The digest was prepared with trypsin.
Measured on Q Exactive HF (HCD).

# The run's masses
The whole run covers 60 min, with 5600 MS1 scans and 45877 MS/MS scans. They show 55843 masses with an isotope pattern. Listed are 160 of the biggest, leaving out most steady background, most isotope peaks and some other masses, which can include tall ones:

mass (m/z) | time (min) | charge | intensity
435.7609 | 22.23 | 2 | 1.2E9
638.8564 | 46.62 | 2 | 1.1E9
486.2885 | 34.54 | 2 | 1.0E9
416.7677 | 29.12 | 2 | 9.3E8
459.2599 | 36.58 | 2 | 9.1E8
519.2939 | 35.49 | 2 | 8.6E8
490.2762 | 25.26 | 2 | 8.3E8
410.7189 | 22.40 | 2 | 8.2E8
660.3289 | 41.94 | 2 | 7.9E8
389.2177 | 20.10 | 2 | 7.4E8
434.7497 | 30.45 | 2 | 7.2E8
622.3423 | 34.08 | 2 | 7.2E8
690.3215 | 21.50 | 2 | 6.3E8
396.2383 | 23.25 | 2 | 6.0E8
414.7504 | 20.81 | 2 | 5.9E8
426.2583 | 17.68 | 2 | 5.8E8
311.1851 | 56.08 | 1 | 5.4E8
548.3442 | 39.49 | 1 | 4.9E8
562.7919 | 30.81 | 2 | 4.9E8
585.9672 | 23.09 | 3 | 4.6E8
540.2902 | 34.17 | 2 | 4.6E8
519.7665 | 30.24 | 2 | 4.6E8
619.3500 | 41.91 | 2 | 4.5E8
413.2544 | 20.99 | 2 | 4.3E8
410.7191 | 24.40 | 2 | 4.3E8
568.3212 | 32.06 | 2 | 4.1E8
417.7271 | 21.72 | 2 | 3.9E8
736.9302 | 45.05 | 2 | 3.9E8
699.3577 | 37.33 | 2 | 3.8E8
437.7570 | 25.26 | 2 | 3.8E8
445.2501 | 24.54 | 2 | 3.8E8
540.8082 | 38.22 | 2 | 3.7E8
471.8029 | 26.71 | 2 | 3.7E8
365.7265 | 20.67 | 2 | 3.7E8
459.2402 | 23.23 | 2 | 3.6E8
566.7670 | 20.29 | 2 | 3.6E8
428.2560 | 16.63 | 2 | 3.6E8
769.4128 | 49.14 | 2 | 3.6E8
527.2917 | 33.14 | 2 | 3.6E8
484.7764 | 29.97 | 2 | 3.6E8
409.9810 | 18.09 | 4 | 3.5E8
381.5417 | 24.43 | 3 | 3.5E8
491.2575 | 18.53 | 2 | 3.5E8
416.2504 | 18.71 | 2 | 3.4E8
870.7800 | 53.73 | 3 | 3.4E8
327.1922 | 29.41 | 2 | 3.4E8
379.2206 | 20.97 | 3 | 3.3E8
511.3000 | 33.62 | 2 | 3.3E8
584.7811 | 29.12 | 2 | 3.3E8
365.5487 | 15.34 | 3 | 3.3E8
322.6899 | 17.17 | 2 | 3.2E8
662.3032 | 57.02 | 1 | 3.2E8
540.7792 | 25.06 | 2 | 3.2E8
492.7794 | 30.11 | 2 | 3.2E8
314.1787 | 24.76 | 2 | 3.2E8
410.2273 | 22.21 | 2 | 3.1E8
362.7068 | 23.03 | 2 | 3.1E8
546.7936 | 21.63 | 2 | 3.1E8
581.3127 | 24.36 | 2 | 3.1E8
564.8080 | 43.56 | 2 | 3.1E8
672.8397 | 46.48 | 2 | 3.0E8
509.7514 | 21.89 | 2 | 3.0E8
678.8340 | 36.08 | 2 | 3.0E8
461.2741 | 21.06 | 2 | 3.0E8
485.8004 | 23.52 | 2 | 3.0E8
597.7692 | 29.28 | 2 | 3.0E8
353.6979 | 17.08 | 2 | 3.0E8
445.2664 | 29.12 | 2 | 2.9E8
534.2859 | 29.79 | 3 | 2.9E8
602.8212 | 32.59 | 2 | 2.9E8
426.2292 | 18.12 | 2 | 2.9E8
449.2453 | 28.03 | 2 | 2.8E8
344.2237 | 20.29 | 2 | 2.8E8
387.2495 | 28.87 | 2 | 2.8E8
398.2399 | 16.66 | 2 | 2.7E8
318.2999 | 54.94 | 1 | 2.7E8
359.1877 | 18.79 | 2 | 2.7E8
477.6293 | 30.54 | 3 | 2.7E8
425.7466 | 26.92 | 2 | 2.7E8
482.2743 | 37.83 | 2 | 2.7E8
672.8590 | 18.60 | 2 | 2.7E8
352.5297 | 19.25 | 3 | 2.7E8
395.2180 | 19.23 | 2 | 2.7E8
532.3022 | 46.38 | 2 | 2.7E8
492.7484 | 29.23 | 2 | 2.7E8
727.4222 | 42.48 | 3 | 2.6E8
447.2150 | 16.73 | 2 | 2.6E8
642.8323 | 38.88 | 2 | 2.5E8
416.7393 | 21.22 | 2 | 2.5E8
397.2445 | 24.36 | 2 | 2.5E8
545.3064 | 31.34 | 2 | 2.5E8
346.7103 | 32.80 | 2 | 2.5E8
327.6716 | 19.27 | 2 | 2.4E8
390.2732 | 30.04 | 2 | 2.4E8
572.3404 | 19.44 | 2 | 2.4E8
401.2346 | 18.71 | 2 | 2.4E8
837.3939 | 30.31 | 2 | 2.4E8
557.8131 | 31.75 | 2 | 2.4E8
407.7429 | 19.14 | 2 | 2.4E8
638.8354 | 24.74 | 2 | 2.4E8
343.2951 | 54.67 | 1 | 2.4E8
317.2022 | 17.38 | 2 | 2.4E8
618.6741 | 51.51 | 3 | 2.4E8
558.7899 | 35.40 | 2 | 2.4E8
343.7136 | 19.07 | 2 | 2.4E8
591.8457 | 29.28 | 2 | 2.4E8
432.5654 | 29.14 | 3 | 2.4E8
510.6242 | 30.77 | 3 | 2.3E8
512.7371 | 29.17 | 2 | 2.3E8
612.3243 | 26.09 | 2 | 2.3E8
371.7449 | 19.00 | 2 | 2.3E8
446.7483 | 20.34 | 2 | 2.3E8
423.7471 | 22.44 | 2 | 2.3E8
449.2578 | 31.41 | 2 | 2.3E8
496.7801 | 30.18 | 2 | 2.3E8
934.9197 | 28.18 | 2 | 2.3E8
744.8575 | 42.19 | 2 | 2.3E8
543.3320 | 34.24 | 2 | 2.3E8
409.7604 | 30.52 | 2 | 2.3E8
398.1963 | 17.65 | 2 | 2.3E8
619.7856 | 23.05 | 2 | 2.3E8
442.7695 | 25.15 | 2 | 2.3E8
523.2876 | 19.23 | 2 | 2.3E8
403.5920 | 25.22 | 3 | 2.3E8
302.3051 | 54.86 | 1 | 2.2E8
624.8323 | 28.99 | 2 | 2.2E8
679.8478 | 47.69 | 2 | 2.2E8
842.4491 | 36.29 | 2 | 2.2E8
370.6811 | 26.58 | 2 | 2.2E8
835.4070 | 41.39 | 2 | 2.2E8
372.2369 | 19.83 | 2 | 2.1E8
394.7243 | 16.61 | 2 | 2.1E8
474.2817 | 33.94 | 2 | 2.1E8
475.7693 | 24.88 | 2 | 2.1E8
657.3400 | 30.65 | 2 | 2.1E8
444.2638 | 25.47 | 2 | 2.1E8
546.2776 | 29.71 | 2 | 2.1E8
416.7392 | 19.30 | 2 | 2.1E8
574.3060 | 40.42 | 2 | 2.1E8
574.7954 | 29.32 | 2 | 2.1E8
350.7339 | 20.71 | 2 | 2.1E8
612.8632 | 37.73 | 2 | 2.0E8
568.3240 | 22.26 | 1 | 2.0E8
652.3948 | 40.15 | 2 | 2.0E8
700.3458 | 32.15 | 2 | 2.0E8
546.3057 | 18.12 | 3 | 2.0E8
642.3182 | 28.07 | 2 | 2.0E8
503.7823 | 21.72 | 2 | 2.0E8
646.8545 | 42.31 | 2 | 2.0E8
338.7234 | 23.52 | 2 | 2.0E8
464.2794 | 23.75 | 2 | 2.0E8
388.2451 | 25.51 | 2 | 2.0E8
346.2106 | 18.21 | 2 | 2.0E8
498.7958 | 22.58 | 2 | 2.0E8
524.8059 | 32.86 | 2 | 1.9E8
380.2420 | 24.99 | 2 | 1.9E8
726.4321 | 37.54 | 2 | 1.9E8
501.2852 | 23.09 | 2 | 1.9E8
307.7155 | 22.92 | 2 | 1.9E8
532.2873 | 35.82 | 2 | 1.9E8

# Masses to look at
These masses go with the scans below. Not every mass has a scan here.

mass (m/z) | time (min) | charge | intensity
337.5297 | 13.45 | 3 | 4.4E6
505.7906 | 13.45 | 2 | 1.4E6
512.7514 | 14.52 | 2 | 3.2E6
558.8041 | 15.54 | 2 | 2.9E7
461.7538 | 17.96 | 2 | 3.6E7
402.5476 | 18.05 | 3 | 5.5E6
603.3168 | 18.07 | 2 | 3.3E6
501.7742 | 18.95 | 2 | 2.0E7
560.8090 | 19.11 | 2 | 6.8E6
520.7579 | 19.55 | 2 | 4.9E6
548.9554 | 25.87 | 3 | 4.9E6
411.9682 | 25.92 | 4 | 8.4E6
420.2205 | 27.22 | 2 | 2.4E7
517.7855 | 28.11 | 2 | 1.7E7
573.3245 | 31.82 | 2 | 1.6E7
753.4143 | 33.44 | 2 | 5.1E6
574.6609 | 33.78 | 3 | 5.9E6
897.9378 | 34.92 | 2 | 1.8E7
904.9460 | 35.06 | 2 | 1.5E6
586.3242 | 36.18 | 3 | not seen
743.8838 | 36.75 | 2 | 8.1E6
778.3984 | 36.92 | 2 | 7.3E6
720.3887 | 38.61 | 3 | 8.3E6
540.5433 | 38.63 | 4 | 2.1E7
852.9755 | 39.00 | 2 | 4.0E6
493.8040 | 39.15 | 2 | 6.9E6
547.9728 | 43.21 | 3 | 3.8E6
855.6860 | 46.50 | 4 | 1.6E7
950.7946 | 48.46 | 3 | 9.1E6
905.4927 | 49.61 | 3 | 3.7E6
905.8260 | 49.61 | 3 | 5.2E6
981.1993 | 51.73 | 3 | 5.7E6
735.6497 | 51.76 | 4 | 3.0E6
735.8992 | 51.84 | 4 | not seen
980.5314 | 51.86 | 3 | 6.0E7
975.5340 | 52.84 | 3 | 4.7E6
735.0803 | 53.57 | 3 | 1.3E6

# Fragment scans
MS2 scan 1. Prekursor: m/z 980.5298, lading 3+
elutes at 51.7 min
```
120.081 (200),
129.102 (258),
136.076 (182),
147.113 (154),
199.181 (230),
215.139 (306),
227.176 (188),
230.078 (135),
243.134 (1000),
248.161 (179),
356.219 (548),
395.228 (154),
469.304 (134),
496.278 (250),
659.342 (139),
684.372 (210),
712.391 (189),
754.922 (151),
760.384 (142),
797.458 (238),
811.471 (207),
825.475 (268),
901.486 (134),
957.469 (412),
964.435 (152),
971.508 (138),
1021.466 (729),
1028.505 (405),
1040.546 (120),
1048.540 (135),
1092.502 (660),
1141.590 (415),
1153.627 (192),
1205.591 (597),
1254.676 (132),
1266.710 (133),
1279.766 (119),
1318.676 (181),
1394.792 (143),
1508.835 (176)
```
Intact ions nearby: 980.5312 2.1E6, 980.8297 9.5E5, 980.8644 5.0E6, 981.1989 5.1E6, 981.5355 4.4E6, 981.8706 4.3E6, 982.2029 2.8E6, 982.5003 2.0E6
Plausible peptides:
1) IEIIENLLNKVDNLIIAGGM(+15.99)TYTFTK: very high
Annotated peaks: 120.081 imm(F) | 129.102 y1-H2O | 136.076 imm(Y) | 147.113 y1 | 199.181 int II-CO | 215.139 a2 | 227.176 int II | 230.078 int DN | 243.134 b2 | 248.161 y2 | 356.219 b3 | 395.228 y3 | 469.304 b4 | 496.278 y4 | 659.342 y5 | 712.391 b6 | 754.922 b13^2 | 760.384 y6 | 811.471 b14^2 | 825.475 b7 | 957.469 y9-CH4SO | 1021.466 y9 | 1028.505 y10-CH4SO | 1092.502 y10 | 1141.590 y11-CH4SO | 1205.591 y11 | 1254.676 y12-CH4SO | 1279.766 b11 | 1318.676 y12 | 1394.792 b12 | 1508.835 b13

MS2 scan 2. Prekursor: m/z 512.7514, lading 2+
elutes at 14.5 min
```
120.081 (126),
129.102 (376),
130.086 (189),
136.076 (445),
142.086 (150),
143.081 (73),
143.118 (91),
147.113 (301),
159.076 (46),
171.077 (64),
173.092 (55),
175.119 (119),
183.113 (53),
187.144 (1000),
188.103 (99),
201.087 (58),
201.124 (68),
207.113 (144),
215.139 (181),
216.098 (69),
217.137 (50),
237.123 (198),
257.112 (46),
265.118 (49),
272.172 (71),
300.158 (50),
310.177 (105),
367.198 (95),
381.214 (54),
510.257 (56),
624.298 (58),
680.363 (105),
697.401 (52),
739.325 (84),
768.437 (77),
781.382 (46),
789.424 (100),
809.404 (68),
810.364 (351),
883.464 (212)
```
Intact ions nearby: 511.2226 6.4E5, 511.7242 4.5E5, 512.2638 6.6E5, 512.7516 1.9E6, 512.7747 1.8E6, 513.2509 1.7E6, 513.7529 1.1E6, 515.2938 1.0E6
Plausible peptides:
1) NTEAVEAYK: very high
Annotated peaks: 129.102 y1-H2O | 130.086 y1-NH3 | 136.076 imm(Y) | 147.113 y1 | 188.103 a2 | 216.098 b2 | 300.158 int EAV | 310.177 y2 | 381.214 y3 | 510.257 y4 | 680.363 y6 | 809.404 y7

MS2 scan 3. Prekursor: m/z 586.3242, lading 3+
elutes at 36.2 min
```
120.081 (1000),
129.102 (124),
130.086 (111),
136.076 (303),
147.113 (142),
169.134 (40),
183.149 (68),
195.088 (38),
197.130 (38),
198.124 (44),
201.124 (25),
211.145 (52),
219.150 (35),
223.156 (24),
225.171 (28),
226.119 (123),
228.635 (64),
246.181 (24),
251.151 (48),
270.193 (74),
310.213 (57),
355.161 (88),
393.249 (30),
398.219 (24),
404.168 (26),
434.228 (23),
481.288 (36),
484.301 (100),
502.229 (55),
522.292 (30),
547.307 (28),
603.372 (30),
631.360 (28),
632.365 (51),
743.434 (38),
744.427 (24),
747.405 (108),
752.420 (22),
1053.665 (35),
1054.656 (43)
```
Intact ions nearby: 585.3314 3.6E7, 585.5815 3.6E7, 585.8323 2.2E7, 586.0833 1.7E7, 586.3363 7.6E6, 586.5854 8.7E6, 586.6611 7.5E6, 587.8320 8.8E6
Plausible peptides: unidentified

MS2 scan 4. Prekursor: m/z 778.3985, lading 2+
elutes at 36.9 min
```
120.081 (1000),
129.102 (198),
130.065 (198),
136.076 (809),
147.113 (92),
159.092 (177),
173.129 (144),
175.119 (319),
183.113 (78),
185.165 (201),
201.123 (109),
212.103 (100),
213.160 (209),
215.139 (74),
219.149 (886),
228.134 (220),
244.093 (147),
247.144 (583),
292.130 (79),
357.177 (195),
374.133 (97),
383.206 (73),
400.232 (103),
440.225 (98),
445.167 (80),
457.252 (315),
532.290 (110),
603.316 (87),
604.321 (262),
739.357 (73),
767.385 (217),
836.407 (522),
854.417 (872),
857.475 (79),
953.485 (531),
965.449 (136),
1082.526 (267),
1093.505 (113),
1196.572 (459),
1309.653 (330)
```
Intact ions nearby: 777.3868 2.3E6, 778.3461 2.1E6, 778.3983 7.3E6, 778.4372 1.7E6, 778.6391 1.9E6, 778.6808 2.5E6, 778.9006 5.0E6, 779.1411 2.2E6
Plausible peptides:
1) FVLNEVSYFGPGAR: very high
Annotated peaks: 120.081 imm(F) | 136.076 imm(Y) | 175.119 y1 | 185.165 int VL-CO | 212.103 int GPG | 213.160 int VL | 219.149 a2 | 228.134 int LN | 244.093 int NE | 247.144 b2 | 357.177 int LNE | 383.206 y4-NH3 | 400.232 y4 | 440.225 y5-NH3 | 457.252 y5 | 603.316 b5 | 604.321 y6 | 767.385 y7 | 836.407 y8-H2O | 854.417 y8 | 953.485 y9 | 1082.526 y10 | 1196.572 y11 | 1309.653 y12

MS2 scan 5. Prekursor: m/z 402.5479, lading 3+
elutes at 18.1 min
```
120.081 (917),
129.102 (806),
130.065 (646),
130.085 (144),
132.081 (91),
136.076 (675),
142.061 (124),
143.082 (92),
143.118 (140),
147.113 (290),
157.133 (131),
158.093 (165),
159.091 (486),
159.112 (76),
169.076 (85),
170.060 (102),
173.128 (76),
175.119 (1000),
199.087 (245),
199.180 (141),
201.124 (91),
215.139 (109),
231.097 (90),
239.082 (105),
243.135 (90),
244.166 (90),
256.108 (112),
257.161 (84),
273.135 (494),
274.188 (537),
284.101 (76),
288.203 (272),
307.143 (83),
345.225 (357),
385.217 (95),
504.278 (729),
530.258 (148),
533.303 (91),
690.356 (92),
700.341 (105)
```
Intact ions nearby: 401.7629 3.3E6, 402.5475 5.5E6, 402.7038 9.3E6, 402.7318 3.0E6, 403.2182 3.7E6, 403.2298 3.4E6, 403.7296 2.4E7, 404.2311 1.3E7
Plausible peptides:
1) KVEENNFGIR: high
Annotated peaks: 120.081 imm(F) | 158.093 y1-NH3 | 175.119 y1 | 288.203 y2 | 345.225 y3 | 530.258 y9-H2O^2

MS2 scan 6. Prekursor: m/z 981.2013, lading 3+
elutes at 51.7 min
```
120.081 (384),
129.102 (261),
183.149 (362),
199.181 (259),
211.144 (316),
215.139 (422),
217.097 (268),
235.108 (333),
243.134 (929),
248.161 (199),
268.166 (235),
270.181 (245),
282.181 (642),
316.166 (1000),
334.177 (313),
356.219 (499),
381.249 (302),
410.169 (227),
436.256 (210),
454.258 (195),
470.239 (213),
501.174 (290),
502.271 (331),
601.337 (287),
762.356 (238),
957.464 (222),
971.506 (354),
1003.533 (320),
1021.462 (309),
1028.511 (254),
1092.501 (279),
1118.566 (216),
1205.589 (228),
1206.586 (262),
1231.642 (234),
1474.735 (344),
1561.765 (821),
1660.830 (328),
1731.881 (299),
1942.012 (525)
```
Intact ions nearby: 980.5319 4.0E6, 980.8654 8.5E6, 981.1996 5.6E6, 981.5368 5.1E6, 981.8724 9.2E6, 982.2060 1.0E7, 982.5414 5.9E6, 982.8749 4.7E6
Plausible peptides:
1) IEIIENLLNKVDNLIIAGGM(+15.99)TYTFTK with an M+2 precursor: high
Annotated peaks: 120.081 imm(F) | 129.102 y1-H2O | 215.139 a2 | 243.134 b2 | 248.161 y2 | 356.219 b3 | 957.464 y9-CH4SO | 1021.462 y9 | 1028.511 y10-CH4SO | 1092.501 y10 | 1205.589 y11 | 1206.586 y11+i | 1660.830 y15

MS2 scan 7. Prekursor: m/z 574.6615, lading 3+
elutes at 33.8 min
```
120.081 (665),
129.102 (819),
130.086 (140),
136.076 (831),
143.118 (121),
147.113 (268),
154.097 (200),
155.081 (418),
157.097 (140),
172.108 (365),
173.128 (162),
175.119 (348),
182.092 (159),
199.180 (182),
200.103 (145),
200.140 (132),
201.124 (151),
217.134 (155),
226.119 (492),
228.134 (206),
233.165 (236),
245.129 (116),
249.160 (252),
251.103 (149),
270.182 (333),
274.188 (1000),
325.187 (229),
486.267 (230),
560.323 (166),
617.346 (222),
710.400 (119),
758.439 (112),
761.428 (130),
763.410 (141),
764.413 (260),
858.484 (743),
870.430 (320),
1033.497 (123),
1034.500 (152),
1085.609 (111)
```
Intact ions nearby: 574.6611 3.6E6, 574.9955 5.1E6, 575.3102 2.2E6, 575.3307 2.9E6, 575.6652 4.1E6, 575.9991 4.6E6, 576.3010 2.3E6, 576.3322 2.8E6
Plausible peptides:
1) QAPQVLNLPFKPDVR: very high
Annotated peaks: 120.081 imm(F) | 172.108 a2 | 175.119 y1 | 182.092 b2-H2O | 200.103 b2 | 274.188 y2 | 325.187 int PQV | 486.267 y4 | 761.428 y6 | 858.484 y7 | 1085.609 y9

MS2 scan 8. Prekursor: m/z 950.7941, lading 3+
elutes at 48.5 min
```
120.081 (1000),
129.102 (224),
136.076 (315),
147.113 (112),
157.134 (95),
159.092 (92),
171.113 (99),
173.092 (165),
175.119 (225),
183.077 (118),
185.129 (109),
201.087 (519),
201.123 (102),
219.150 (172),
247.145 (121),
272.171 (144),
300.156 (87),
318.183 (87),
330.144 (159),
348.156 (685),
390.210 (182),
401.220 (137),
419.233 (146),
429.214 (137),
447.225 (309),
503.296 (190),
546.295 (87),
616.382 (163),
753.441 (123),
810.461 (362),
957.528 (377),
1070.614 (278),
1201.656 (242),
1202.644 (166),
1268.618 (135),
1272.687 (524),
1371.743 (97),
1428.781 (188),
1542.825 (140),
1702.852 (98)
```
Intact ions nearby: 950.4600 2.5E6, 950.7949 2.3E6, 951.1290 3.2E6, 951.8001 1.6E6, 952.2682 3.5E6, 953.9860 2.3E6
Plausible peptides:
1) EAFVVATENDAC(+57.02)NGVAMLFGHLLTNR with an M+1 precursor: high
Annotated peaks: 120.081 imm(F) | 171.113 int VA | 173.092 a2 | 175.119 y1 | 183.077 b2-H2O | 201.087 b2 | 219.150 int FV-CO | 247.145 int FV | 318.183 int AFV | 330.144 b3-H2O | 348.156 b3 | 390.210 y3 | 419.233 a4 | 429.214 b4-H2O | 447.225 b4 | 503.296 y4 | 546.295 b5 | 616.382 y5 | 753.441 y6 | 810.461 y7 | 957.528 y8 | 1070.614 y9 | 1201.656 y10 | 1272.687 y11 | 1428.781 y13 | 1542.825 y14 | 1702.852 y15

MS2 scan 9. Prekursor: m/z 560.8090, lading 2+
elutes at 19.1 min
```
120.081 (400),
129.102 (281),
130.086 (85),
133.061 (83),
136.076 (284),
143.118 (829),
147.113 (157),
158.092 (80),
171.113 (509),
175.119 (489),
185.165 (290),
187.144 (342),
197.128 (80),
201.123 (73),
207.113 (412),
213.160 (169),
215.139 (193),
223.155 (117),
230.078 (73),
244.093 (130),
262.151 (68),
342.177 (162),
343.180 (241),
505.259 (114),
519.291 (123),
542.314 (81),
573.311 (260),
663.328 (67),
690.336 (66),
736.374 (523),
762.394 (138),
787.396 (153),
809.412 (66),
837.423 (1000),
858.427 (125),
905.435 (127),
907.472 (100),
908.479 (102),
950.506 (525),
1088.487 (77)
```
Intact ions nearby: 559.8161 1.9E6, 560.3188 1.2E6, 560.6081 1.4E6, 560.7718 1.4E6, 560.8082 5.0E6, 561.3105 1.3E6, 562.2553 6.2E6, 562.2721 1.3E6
Plausible peptides:
1) AVITYNQGVR: very high
Annotated peaks: 136.076 imm(Y) | 143.118 a2 | 158.092 y1-NH3 | 171.113 b2 | 175.119 y1 | 185.165 int VI-CO | 187.144 int IT-CO | 197.128 int IT-H2O | 213.160 int VI | 215.139 int IT | 573.311 y5 | 736.374 y6 | 837.423 y7 | 950.506 y8

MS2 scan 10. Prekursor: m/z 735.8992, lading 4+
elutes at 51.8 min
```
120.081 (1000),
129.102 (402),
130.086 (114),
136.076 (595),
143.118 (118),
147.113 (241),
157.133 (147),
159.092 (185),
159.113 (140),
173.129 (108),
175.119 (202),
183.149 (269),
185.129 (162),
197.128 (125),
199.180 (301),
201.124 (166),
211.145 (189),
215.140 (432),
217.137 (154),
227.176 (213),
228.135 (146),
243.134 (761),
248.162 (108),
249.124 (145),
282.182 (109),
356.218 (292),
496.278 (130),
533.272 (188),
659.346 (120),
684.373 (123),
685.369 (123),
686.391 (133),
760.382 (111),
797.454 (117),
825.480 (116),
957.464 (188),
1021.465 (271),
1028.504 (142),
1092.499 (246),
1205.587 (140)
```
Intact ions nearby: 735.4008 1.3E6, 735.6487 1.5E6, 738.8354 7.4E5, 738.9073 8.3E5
Plausible peptides:
1) IEIIENLLNKVDNLIIAGGM(+15.99)TYTFTK with an M+1 precursor: moderate
2) IEIIENLLNKVDN(+0.98)LIIAGGM(+15.99)TYTFTK: very low
3) IEIIENLLN(+0.98)KVDNLIIAGGM(+15.99)TYTFTK: very low
Deamidation and a 13C precursor both add about 1 Da.
Annotated peaks, taking the likeliest candidate: 120.081 imm(F) | 129.102 y1-H2O | 130.086 y1-NH3 | 136.076 imm(Y) | 147.113 y1 | 157.133 int IA-CO | 185.129 int IA | 199.180 int II-CO | 215.140 a2 | 227.176 int II | 228.135 int NL | 243.134 b2 | 248.162 y2 | 249.124 int TF | 356.218 b3 | 496.278 y4 | 659.346 y5 | 760.382 y6 | 825.480 b7 | 957.464 y9-CH4SO | 1021.465 y9 | 1028.504 y10-CH4SO | 1092.499 y10 | 1205.587 y11

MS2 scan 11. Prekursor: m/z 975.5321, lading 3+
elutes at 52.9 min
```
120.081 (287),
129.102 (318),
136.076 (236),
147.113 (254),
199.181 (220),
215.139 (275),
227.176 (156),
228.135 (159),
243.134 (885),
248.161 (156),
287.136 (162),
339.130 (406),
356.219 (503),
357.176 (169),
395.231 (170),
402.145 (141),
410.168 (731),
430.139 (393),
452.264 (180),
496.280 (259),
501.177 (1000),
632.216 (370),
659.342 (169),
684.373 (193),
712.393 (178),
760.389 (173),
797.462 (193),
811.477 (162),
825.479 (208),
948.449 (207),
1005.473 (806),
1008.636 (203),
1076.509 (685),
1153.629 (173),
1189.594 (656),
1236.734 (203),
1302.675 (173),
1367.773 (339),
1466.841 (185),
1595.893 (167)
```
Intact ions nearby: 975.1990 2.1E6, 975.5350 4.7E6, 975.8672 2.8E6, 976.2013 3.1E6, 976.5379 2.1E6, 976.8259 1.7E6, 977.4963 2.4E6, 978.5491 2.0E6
Plausible peptides:
1) IEIIENLLNKVDNLIIAGGMTYTFTK with an M+1 precursor: high
Annotated peaks: 120.081 imm(F) | 129.102 y1-H2O | 136.076 imm(Y) | 147.113 y1 | 199.181 int II-CO | 215.139 a2 | 227.176 int II | 228.135 int NL | 243.134 b2 | 248.161 y2 | 356.219 b3 | 357.176 int IEN | 395.231 y3 | 496.280 y4 | 659.342 y5 | 712.393 b6 | 760.389 y6 | 825.479 b7 | 948.449 y8 | 1005.473 y9 | 1076.509 y10 | 1189.594 y11 | 1302.675 y12

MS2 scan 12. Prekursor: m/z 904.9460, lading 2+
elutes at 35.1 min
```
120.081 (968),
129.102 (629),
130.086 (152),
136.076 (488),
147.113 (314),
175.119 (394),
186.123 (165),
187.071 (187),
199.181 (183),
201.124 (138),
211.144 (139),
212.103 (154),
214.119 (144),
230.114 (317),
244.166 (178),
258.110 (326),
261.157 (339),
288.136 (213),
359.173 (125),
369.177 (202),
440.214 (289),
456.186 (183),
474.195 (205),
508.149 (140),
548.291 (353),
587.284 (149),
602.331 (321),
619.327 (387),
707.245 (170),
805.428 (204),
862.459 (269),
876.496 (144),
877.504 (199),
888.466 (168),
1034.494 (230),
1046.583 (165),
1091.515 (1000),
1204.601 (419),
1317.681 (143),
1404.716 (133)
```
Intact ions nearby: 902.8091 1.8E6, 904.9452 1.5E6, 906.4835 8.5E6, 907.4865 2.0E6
Plausible peptides:
1) EGAFSLIGGGDSVAC(+71.04)INK: moderate
Annotated peaks: 120.081 imm(F) | 129.102 y1-H2O | 130.086 y1-NH3 | 147.113 y1 | 187.071 b2 | 201.124 int SL | 230.114 a3 | 258.110 b3 | 261.157 y2 | 288.136 int C(+71.04)I | 359.173 int AC(+71.04)I | 474.195 b5-H2O | 548.291 y4 | 587.284 b6-H2O | 619.327 y5 | 805.428 y7 | 1034.494 y10 | 1091.515 b12 | 1204.601 y12 | 1317.681 y13 | 1404.716 y14

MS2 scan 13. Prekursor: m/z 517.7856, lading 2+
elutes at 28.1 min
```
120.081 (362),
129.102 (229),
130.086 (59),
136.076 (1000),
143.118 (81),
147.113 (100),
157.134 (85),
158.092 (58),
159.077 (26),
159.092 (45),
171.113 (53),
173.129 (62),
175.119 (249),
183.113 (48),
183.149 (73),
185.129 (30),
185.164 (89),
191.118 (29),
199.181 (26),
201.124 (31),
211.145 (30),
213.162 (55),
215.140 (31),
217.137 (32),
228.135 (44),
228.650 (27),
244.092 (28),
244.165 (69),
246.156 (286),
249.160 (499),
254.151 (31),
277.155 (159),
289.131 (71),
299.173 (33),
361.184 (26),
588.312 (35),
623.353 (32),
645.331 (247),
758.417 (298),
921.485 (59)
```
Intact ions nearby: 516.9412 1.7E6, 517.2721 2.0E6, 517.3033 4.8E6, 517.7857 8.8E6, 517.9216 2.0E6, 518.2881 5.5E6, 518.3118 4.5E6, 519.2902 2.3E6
Plausible peptides:
1) LYLGNLDAR: very high
Annotated peaks: 136.076 imm(Y) | 143.118 int LG-CO | 158.092 y1-NH3 | 171.113 int LG | 175.119 y1 | 228.135 int NL | 246.156 y2 | 249.160 a2 | 277.155 b2 | 361.184 y3 | 588.312 y5 | 645.331 y6 | 758.417 y7 | 921.485 y8

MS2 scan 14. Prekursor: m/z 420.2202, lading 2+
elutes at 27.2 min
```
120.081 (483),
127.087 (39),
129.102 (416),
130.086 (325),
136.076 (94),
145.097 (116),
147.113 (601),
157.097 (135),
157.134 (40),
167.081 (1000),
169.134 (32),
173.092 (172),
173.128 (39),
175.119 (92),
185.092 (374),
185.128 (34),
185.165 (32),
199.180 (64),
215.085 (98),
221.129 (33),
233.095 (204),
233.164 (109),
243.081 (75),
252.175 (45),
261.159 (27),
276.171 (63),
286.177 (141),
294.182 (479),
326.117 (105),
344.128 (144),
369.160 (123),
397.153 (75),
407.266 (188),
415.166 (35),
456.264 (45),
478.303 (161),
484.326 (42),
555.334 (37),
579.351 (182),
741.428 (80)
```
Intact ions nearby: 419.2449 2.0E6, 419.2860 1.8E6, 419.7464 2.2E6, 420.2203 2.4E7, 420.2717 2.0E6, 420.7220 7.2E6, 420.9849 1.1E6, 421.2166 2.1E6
Plausible peptides:
1) EMTALFK: high
Annotated peaks: 120.081 imm(F) | 129.102 y1-H2O | 130.086 y1-NH3 | 145.097 int TA-CO | 147.113 y1 | 157.134 int AL-CO | 173.092 int TA | 185.128 int AL | 233.095 a2 | 233.164 int LF-CO | 243.081 b2-H2O | 261.159 int LF | 276.171 y2-H2O | 286.177 int TAL | 294.182 y2 | 344.128 b3-H2O | 407.266 y3 | 415.166 b4-H2O | 478.303 y4 | 579.351 y5

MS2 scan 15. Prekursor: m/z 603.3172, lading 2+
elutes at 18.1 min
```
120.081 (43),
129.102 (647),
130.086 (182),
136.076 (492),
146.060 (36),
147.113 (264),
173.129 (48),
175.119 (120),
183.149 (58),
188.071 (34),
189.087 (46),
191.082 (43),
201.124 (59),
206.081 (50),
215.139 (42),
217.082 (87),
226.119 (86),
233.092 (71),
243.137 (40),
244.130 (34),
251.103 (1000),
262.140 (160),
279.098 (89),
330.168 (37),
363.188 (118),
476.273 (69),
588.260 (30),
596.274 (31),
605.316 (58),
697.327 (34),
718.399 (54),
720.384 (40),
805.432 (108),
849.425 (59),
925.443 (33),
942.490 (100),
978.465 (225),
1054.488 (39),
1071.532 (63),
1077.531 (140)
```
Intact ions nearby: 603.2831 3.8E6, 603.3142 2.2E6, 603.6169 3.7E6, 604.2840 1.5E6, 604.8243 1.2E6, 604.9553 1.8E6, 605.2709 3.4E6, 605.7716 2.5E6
Plausible peptides:
1) KVEENNFGIR: high
Annotated peaks: 120.081 imm(F) | 175.119 y1 | 720.384 y6 | 849.425 y7 | 978.465 y8 | 1077.531 y9

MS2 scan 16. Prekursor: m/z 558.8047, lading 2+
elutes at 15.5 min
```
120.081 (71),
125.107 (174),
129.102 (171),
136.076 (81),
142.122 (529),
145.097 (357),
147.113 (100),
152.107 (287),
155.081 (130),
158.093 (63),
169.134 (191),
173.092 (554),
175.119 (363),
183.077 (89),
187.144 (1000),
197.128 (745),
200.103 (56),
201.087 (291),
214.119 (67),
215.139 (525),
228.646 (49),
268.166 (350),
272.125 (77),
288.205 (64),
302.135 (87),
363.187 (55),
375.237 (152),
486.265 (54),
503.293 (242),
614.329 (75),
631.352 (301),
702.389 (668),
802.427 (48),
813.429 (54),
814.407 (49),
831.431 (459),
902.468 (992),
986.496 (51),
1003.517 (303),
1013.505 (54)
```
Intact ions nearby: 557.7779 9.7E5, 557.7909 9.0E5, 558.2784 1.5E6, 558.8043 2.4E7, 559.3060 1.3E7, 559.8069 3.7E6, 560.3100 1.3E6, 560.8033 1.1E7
Plausible peptides:
1) LTAEAQQSLR: very high
Annotated peaks: 145.097 int TA-CO | 155.081 int TA-H2O | 158.093 y1-NH3 | 173.092 int TA | 175.119 y1 | 183.077 int AE-H2O | 187.144 a2 | 197.128 b2-H2O | 200.103 int AQ | 201.087 int AE | 215.139 b2 | 268.166 b3-H2O | 272.125 int AEA | 288.205 y2 | 302.135 int TAE | 375.237 y3 | 503.293 y4 | 614.329 y5-NH3 | 631.352 y5 | 702.389 y6 | 813.429 y7-H2O | 814.407 y7-NH3 | 831.431 y7 | 902.468 y8 | 986.496 y9-NH3 | 1003.517 y9

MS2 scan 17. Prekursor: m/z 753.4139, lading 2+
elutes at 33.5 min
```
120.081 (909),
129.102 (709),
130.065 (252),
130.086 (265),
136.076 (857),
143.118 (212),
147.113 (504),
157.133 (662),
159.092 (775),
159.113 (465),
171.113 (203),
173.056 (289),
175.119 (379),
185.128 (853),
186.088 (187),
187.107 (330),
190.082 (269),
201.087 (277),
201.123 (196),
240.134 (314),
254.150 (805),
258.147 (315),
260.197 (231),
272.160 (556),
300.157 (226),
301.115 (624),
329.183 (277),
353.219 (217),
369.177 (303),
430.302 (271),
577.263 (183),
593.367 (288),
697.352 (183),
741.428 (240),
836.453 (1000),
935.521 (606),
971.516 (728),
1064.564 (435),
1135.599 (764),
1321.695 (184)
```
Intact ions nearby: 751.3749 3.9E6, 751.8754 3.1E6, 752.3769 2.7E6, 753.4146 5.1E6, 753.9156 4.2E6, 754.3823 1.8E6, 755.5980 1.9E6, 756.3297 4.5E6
Plausible peptides:
1) IASVAEVGGEYGLLK: very high
Annotated peaks: 129.102 y1-H2O | 130.086 y1-NH3 | 136.076 imm(Y) | 143.118 int VA-CO | 147.113 y1 | 157.133 a2 | 159.113 int SV-CO | 171.113 int VA | 185.128 b2 | 187.107 int SV | 201.087 int AE | 240.134 int ASV-H2O | 254.150 b3-H2O | 258.147 int ASV | 260.197 y2 | 272.160 b3 | 300.157 int VAE | 329.183 int ASVA | 353.219 b4-H2O | 430.302 y4 | 593.367 y5 | 836.453 y8 | 935.521 y9 | 1064.564 y10 | 1135.599 y11 | 1321.695 y13

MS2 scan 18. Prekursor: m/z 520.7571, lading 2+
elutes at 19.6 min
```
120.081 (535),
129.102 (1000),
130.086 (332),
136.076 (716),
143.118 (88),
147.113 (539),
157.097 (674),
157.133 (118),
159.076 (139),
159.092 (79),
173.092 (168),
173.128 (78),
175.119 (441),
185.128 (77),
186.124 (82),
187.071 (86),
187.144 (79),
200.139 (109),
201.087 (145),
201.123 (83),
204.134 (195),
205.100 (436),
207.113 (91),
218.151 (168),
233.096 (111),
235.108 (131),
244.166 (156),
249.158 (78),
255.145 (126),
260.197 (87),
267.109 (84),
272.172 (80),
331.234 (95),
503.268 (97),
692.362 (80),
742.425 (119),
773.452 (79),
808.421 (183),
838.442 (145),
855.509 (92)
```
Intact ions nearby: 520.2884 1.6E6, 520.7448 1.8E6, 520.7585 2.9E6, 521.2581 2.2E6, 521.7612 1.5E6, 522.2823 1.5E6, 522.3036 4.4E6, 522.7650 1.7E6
Plausible peptides:
1) TMENYALAK: very high
Annotated peaks: 129.102 y1-H2O | 130.086 y1-NH3 | 136.076 imm(Y) | 147.113 y1 | 200.139 y2-H2O | 201.123 y2-NH3 | 205.100 a2 | 218.151 y2 | 233.096 b2 | 331.234 y3 | 808.421 y7

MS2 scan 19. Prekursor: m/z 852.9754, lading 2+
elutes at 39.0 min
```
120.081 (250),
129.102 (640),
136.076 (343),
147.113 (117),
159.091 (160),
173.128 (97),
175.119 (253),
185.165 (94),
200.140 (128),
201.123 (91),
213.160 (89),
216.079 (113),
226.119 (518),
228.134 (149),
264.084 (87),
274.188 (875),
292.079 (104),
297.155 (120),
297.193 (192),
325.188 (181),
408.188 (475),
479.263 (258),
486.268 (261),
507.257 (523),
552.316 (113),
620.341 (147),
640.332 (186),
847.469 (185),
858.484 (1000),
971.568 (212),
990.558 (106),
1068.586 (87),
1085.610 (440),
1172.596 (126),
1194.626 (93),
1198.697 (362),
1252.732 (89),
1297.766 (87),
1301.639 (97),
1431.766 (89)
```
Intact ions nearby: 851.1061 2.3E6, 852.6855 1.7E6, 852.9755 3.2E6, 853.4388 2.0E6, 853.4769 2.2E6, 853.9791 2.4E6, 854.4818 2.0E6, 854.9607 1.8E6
Relative to scan 7, this peptide measures about 17.03 Da lighter. The peaks in common include scan 7's y1, y2, y4, y7 and y9.
Plausible peptides:
1) (-17.03)-QAPQVLNLPFKPDVR: very high
Annotated peaks: 120.081 imm(F) | 175.119 y1 | 185.165 int VL-CO | 200.140 int QV-CO | 213.160 int VL | 226.119 int PQ | 228.134 int QV | 274.188 y2 | 297.155 int APQ | 325.188 int PQV | 408.188 b4 | 479.263 a5 | 486.268 y4 | 507.257 b5 | 552.316 int PQVLN | 620.341 b6 | 847.469 b8 | 858.484 y7 | 971.568 y8 | 1068.586 y9-NH3 | 1085.610 y9 | 1198.697 y10 | 1297.766 y11 | 1431.766 b13

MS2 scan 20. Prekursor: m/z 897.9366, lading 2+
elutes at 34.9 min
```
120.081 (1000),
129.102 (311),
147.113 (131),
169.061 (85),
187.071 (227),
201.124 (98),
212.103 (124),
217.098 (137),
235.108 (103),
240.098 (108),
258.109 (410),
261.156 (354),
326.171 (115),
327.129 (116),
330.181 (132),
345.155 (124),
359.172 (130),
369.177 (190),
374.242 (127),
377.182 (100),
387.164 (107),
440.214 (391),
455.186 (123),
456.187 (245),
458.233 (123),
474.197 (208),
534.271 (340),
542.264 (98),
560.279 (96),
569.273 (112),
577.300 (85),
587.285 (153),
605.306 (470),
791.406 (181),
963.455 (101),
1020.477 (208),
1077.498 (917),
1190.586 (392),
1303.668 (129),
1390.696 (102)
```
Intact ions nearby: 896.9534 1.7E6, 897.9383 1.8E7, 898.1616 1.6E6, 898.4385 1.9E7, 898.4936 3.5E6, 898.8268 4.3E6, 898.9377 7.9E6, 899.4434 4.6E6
Plausible peptides:
1) EGAFSLIGGGDSVAC(+57.02)INK: very high
Annotated peaks: 120.081 imm(F) | 129.102 y1-H2O | 147.113 y1 | 169.061 b2-H2O | 187.071 b2 | 201.124 int SL | 217.098 int FS-H2O | 235.108 int FS | 240.098 b3-H2O | 258.109 b3 | 261.156 y2 | 374.242 y3 | 387.164 b4-H2O | 474.197 b5-H2O | 534.271 y4 | 587.285 b6-H2O | 605.306 y5 | 791.406 y7 | 963.455 y9 | 1020.477 y10 | 1077.498 y11 | 1303.668 y13 | 1390.696 y14

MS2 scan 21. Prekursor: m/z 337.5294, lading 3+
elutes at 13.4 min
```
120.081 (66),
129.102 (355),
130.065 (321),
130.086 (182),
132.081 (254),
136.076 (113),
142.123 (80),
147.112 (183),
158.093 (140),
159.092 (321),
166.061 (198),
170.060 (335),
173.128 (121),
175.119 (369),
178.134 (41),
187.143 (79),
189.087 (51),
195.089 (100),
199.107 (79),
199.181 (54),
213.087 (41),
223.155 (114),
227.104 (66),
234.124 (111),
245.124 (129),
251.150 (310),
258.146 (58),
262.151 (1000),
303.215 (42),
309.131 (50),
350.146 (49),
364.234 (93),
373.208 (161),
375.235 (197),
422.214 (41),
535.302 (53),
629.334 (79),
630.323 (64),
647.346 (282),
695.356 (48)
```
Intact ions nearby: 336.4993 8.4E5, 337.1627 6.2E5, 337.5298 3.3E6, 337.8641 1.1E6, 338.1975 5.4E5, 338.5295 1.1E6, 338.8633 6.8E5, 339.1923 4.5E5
Plausible peptides:
1) ILHGNTLSR: very high
Annotated peaks: 158.093 y1-NH3 | 175.119 y1 | 199.181 a2 | 245.124 y2-NH3 | 262.151 y2 | 309.131 int HGN | 364.234 b3 | 375.235 y3 | 422.214 int LHGN | 535.302 b5 | 629.334 y6-H2O | 630.323 y6-NH3 | 647.346 y6

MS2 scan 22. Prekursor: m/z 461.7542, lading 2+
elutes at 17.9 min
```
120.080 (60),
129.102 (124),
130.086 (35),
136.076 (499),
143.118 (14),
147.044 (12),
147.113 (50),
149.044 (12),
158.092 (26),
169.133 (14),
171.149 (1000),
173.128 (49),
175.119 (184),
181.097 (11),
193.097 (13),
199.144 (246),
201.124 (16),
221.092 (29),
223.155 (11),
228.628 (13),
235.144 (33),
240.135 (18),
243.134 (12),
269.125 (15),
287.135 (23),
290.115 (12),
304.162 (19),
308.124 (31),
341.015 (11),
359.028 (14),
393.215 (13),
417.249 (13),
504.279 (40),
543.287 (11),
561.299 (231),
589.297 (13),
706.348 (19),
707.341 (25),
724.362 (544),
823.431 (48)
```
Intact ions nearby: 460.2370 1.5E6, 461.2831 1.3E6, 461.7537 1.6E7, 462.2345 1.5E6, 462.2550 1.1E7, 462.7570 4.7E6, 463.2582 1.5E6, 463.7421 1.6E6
Plausible peptides:
1) VVYGSIER: very high
Annotated peaks: 136.076 imm(Y) | 158.092 y1-NH3 | 171.149 a2 | 173.128 int SI-CO | 175.119 y1 | 193.097 int YG-CO | 199.144 b2 | 201.124 int SI | 221.092 int YG | 243.134 int IE | 287.135 y2-NH3 | 290.115 int YGS-H2O | 304.162 y2 | 308.124 int YGS | 417.249 y3 | 504.279 y4 | 543.287 y5-H2O | 561.299 y5 | 706.348 y6-H2O | 707.341 y6-NH3 | 724.362 y6 | 823.431 y7

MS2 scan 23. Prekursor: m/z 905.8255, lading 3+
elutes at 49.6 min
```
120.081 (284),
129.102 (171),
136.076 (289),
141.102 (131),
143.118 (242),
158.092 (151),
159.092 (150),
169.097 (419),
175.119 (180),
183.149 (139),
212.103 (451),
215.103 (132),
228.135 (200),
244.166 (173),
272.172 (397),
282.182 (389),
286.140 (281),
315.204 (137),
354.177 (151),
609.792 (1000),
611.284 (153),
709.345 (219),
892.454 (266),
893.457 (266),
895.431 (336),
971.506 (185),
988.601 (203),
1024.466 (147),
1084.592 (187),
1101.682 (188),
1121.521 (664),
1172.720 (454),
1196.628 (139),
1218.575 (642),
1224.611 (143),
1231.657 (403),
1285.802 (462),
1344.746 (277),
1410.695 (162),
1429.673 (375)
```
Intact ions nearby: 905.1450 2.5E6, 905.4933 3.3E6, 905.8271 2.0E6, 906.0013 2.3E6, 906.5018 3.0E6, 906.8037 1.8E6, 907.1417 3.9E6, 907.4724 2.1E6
Plausible peptides:
1) GIGLGLVQHLLALPNPPEWVFAGC(+57.02)R with an M+1 precursor: high
Annotated peaks: 120.081 imm(F) | 143.118 a2 | 158.092 y1-NH3 | 159.092 imm(W) | 175.119 y1 | 212.103 int PN | 228.135 b3 | 282.182 int ALP | 609.792 y10^2 | 709.345 y6 | 895.431 y7 | 988.601 b10 | 1024.466 y8 | 1101.682 b11 | 1121.521 y9 | 1172.720 b12 | 1218.575 y10 | 1285.802 b13 | 1429.673 y12

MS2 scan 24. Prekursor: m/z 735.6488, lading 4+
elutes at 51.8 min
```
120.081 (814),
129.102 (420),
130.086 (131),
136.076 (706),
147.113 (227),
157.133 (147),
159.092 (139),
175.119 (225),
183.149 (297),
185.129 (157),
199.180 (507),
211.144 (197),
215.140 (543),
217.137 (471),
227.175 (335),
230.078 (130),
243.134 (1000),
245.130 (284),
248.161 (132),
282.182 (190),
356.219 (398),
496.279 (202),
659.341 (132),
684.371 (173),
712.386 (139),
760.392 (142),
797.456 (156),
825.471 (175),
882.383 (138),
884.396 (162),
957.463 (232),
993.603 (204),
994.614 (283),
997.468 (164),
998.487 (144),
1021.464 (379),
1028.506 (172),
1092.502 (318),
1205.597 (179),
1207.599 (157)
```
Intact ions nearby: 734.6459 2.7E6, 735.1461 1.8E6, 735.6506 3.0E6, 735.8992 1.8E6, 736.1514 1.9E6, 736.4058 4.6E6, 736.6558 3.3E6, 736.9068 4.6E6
Same neutral mass as scan 1, at another charge and at about the same time. Shared peaks include scan 1's y1, y2, y4, y5, y6, y9, y10 and y11.
Plausible peptides:
1) IEIIENLLNKVDNLIIAGGM(+15.99)TYTFTK: high
Annotated peaks: 120.081 imm(F) | 129.102 y1-H2O | 130.086 y1-NH3 | 136.076 imm(Y) | 147.113 y1 | 157.133 int IA-CO | 185.129 int IA | 199.180 int II-CO | 215.140 a2 | 227.175 int II | 230.078 int DN | 243.134 b2 | 248.161 y2 | 356.219 b3 | 496.279 y4 | 659.341 y5 | 712.386 b6 | 760.392 y6 | 825.471 b7 | 957.463 y9-CH4SO | 1021.464 y9 | 1028.506 y10-CH4SO | 1092.502 y10 | 1205.597 y11

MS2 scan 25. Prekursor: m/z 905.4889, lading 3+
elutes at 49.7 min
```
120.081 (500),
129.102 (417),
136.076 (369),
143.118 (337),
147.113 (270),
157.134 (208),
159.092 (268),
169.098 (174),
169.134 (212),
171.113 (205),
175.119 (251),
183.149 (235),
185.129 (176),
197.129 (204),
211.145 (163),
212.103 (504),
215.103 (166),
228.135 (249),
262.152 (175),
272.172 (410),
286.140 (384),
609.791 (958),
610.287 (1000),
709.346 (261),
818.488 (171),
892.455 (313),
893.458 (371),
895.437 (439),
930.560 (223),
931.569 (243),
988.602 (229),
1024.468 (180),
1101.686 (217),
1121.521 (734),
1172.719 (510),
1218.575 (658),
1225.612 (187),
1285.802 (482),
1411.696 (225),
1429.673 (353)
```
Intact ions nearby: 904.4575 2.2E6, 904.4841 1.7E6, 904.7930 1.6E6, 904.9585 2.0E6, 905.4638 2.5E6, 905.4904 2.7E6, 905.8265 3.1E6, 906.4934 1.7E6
Plausible peptides:
1) GIGLGLVQHLLALPNPPEWVFAGC(+57.02)R: very high
Annotated peaks: 120.081 imm(F) | 143.118 a2 | 157.134 int LA-CO | 159.092 imm(W) | 171.113 b2 | 175.119 y1 | 183.149 int LP-CO | 185.129 int LA | 211.145 int LP | 212.103 int PN | 228.135 b3 | 609.791 y10^2 | 709.346 y6 | 988.602 b10 | 1024.468 y8 | 1101.686 b11 | 1121.521 y9 | 1172.719 b12 | 1218.575 y10 | 1285.802 b13 | 1429.673 y12

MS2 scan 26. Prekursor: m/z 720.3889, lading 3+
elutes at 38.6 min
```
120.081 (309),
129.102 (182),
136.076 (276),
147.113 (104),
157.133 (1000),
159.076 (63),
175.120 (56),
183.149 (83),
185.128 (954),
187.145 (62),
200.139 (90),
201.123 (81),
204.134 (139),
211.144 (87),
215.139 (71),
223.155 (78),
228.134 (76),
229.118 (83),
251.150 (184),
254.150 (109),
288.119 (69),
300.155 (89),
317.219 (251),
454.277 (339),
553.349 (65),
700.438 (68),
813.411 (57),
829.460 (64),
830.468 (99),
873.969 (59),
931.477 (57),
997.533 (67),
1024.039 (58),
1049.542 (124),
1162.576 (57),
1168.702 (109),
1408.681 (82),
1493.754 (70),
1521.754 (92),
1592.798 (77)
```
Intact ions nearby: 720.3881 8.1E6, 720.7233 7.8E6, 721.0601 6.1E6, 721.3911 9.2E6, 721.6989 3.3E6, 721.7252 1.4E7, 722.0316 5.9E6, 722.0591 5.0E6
Plausible peptides:
1) IALDAEDRIIGYEFVHLGK: very high
Annotated peaks: 120.081 imm(F) | 129.102 y1-H2O | 136.076 imm(Y) | 147.113 y1 | 157.133 a2 | 185.128 b2 | 201.123 int LD-CO | 204.134 y2 | 223.155 int HL-CO | 229.118 int LD | 251.150 int HL | 300.155 int ALD | 317.219 y3 | 454.277 y4 | 553.349 y5 | 829.460 y7 | 873.969 y15^2 | 931.477 y16^2 | 997.533 b9 | 1049.542 y9

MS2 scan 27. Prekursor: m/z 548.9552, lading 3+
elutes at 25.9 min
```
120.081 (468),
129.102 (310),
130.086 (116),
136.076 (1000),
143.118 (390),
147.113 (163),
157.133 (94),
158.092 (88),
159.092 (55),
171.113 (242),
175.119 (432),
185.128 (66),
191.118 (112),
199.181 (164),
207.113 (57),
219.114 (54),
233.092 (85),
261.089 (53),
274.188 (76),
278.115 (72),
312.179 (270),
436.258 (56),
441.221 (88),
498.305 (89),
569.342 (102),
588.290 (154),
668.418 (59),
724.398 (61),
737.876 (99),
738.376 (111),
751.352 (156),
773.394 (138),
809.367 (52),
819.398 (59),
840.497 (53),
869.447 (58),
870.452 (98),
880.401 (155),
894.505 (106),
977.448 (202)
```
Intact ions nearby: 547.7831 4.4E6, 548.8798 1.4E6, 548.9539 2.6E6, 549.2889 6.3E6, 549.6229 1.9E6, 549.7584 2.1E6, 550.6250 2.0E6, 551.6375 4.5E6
Plausible peptides:
1) VAILRDPEYFEHR: very high
Annotated peaks: 120.081 imm(F) | 136.076 imm(Y) | 143.118 a2 | 157.133 int AI-CO | 158.092 y1-NH3 | 171.113 b2 | 175.119 y1 | 185.128 int AI | 312.179 y2 | 441.221 y3 | 498.305 int ILRD | 588.290 y4 | 737.876 y11^2 | 738.376 y11^2+i | 751.352 y5 | 773.394 y12^2 | 880.401 y6 | 894.505 b8 | 977.448 y7

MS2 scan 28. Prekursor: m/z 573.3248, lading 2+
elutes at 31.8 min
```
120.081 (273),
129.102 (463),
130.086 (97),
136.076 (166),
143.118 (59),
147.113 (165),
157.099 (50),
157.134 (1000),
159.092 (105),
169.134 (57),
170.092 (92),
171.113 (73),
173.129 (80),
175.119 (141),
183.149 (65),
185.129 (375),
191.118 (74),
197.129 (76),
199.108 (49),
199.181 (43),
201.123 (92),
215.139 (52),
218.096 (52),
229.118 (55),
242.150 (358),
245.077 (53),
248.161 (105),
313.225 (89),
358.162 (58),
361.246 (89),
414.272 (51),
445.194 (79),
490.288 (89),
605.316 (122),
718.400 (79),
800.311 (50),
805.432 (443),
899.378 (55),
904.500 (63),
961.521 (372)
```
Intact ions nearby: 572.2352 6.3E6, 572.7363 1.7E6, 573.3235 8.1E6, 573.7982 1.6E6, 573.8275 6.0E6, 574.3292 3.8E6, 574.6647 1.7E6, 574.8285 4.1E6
Plausible peptides:
1) ALGVSIDELTK: very high
Annotated peaks: 129.102 y1-H2O | 130.086 y1-NH3 | 143.118 int LG-CO | 147.113 y1 | 157.099 int GV | 157.134 a2 | 171.113 int LG | 173.129 int SI-CO | 185.129 b2 | 197.129 int LT-H2O | 201.123 int SI | 215.139 int LT | 229.118 int ID | 242.150 b3 | 245.077 int DE | 248.161 y2 | 358.162 int IDE | 361.246 y3 | 445.194 int SIDE | 490.288 y4 | 605.316 y5 | 718.400 y6 | 805.432 y7 | 904.500 y8 | 961.521 y9

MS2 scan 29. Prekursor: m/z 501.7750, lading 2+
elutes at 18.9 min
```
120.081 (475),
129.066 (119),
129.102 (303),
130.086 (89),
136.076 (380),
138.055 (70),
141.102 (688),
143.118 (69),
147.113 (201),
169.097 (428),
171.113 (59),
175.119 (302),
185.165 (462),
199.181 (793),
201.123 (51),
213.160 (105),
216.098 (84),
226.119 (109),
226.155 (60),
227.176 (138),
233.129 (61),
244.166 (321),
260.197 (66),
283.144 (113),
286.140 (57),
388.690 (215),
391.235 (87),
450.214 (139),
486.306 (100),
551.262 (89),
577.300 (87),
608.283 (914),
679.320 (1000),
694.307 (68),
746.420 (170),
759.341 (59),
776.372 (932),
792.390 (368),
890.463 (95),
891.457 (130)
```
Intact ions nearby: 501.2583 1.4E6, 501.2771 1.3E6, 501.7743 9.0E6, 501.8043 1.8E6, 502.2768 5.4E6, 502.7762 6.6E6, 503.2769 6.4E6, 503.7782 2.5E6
Plausible peptides:
1) LIPAGTGMSR: very high
Annotated peaks: 129.066 int AG | 141.102 int PA-CO | 169.097 int PA | 175.119 y1 | 199.181 a2 | 216.098 int GTG | 226.119 int PAG | 227.176 b2 | 388.690 y8^2 | 450.214 y4 | 551.262 y5 | 608.283 y6 | 679.320 y7 | 759.341 y8-NH3 | 776.372 y8
Likely interfering peptide: IVSQGEFPK, 2+, precursor 502.77. Ions: 147.113 y1 | 213.160 b2 | 244.166 y2 | 391.235 y3 | 577.300 y5 | 792.390 y7 | 891.457 y8

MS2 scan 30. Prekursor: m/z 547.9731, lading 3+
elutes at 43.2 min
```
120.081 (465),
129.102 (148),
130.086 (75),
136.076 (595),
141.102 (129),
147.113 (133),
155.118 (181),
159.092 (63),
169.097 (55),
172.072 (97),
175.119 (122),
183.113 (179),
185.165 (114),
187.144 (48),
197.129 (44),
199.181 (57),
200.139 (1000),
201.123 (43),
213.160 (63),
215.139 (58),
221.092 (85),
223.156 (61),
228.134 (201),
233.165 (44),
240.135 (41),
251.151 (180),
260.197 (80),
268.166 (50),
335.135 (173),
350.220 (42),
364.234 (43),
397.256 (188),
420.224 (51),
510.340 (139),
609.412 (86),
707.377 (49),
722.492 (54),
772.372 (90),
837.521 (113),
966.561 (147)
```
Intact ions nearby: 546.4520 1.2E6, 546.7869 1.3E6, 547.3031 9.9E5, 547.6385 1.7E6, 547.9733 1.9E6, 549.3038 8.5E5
Plausible peptides:
1) NIYGNIEDLVIHIK with an M+1 precursor: very high
Annotated peaks: 129.102 y1-H2O | 130.086 y1-NH3 | 136.076 imm(Y) | 147.113 y1 | 172.072 int GN | 185.165 int LV-CO | 200.139 a2 | 213.160 int LV | 221.092 int YG | 223.156 int IH-CO | 228.134 b2 | 251.151 int IH | 260.197 y2 | 335.135 int YGN | 350.220 int VIH | 364.234 int IHI | 397.256 y3 | 510.340 y4 | 609.412 y5 | 722.492 y6 | 837.521 y7 | 966.561 y8

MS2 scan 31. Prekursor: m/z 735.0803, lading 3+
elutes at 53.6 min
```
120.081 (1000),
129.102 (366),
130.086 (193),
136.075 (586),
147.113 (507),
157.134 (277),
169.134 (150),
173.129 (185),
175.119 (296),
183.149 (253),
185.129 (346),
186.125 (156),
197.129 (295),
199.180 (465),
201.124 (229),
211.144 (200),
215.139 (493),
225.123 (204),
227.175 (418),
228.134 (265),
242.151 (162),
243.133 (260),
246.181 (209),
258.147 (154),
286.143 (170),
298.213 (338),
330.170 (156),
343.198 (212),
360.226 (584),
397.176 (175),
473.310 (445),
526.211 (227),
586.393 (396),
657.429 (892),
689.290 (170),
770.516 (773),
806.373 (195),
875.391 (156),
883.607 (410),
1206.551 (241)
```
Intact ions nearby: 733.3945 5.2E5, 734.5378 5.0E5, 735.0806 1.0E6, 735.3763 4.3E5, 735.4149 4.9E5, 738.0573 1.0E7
Plausible peptides:
1) ELGDEYVSLEAILLALLNVK with an M+1 precursor: very high
Annotated peaks: 129.102 y1-H2O | 130.086 y1-NH3 | 136.075 imm(Y) | 147.113 y1 | 157.134 int AI-CO | 173.129 int SL-CO | 185.129 int AI | 199.180 int IL-CO | 201.124 int SL | 215.139 a2 | 225.123 b2-H2O | 227.175 int IL | 228.134 int LN | 243.133 b2 | 246.181 y2 | 298.213 int AIL | 343.198 y3-NH3 | 360.226 y3 | 397.176 b4-H2O | 473.310 y4 | 526.211 b5-H2O | 586.393 y5 | 657.429 y6 | 689.290 b6-H2O | 770.516 y7 | 875.391 b8-H2O | 883.607 y8 | 1206.551 b11

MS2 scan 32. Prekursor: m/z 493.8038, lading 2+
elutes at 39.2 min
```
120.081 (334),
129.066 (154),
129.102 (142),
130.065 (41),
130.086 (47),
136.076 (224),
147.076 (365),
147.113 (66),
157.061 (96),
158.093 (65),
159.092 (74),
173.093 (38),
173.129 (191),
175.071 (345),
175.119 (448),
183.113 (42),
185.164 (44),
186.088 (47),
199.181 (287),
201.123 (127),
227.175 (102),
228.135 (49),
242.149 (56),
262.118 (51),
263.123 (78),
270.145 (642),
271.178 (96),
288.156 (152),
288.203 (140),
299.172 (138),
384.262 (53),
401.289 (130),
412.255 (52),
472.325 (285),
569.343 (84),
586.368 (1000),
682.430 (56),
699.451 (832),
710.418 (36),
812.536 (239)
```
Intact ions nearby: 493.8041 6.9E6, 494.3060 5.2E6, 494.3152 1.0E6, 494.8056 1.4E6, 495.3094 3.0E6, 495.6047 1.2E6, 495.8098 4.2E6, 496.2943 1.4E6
Plausible peptides:
1) SSLLNALLR: very high
Annotated peaks: 147.076 a2 | 157.061 b2-H2O | 158.093 y1-NH3 | 173.129 int SL-CO | 175.071 b2 | 175.119 y1 | 183.113 int SL-H2O | 186.088 int NA | 199.181 int LL-CO | 201.123 int SL | 227.175 int LL | 228.135 int LN | 270.145 b3-H2O | 271.178 y2-NH3 | 288.156 b3 | 288.203 y2 | 299.172 int LNA | 384.262 y3-NH3 | 401.289 y3 | 412.255 int LLNA | 472.325 y4 | 569.343 y5-NH3 | 586.368 y5 | 682.430 y6-NH3 | 699.451 y6 | 812.536 y7

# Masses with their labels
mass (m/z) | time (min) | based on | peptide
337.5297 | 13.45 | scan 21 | ILHGNTLSR
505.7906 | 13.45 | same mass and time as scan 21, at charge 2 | ILHGNTLSR
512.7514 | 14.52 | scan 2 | NTEAVEAYK
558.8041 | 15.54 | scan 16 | LTAEAQQSLR
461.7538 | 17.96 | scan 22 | VVYGSIER
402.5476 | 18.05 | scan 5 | KVEENNFGIR
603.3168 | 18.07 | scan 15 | KVEENNFGIR
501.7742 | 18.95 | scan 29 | LIPAGTGMSR
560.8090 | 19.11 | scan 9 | AVITYNQGVR
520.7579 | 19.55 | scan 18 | TMENYALAK
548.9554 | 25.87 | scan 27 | VAILRDPEYFEHR
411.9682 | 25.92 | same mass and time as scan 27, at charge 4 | VAILRDPEYFEHR
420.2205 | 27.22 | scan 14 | EMTALFK
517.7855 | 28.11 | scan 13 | LYLGNLDAR
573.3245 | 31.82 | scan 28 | ALGVSIDELTK
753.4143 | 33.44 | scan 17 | IASVAEVGGEYGLLK
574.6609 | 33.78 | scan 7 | QAPQVLNLPFKPDVR
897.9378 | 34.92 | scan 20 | EGAFSLIGGGDSVAC(+57.02)INK
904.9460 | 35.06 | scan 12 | EGAFSLIGGGDSVAC(+71.04)INK (uncertain)
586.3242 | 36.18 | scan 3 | not assigned
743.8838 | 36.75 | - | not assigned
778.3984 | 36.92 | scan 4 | FVLNEVSYFGPGAR
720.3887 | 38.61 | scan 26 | IALDAEDRIIGYEFVHLGK
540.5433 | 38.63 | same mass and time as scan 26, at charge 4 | IALDAEDRIIGYEFVHLGK
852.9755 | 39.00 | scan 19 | (-17.03)-QAPQVLNLPFKPDVR
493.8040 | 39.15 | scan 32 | SSLLNALLR
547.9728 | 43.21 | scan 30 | NIYGNIEDLVIHIK with an M+1 precursor
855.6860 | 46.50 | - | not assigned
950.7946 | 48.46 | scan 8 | EAFVVATENDAC(+57.02)NGVAMLFGHLLTNR with an M+1 precursor
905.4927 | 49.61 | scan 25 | GIGLGLVQHLLALPNPPEWVFAGC(+57.02)R
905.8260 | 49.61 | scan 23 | GIGLGLVQHLLALPNPPEWVFAGC(+57.02)R with an M+1 precursor
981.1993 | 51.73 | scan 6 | IEIIENLLNKVDNLIIAGGM(+15.99)TYTFTK with an M+2 precursor
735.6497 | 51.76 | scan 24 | IEIIENLLNKVDNLIIAGGM(+15.99)TYTFTK
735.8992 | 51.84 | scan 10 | IEIIENLLNKVDNLIIAGGM(+15.99)TYTFTK with an M+1 precursor (uncertain)
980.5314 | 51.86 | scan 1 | IEIIENLLNKVDNLIIAGGM(+15.99)TYTFTK
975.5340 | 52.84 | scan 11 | IEIIENLLNKVDNLIIAGGMTYTFTK with an M+1 precursor
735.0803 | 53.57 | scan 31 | ELGDEYVSLEAILLALLNVK with an M+1 precursor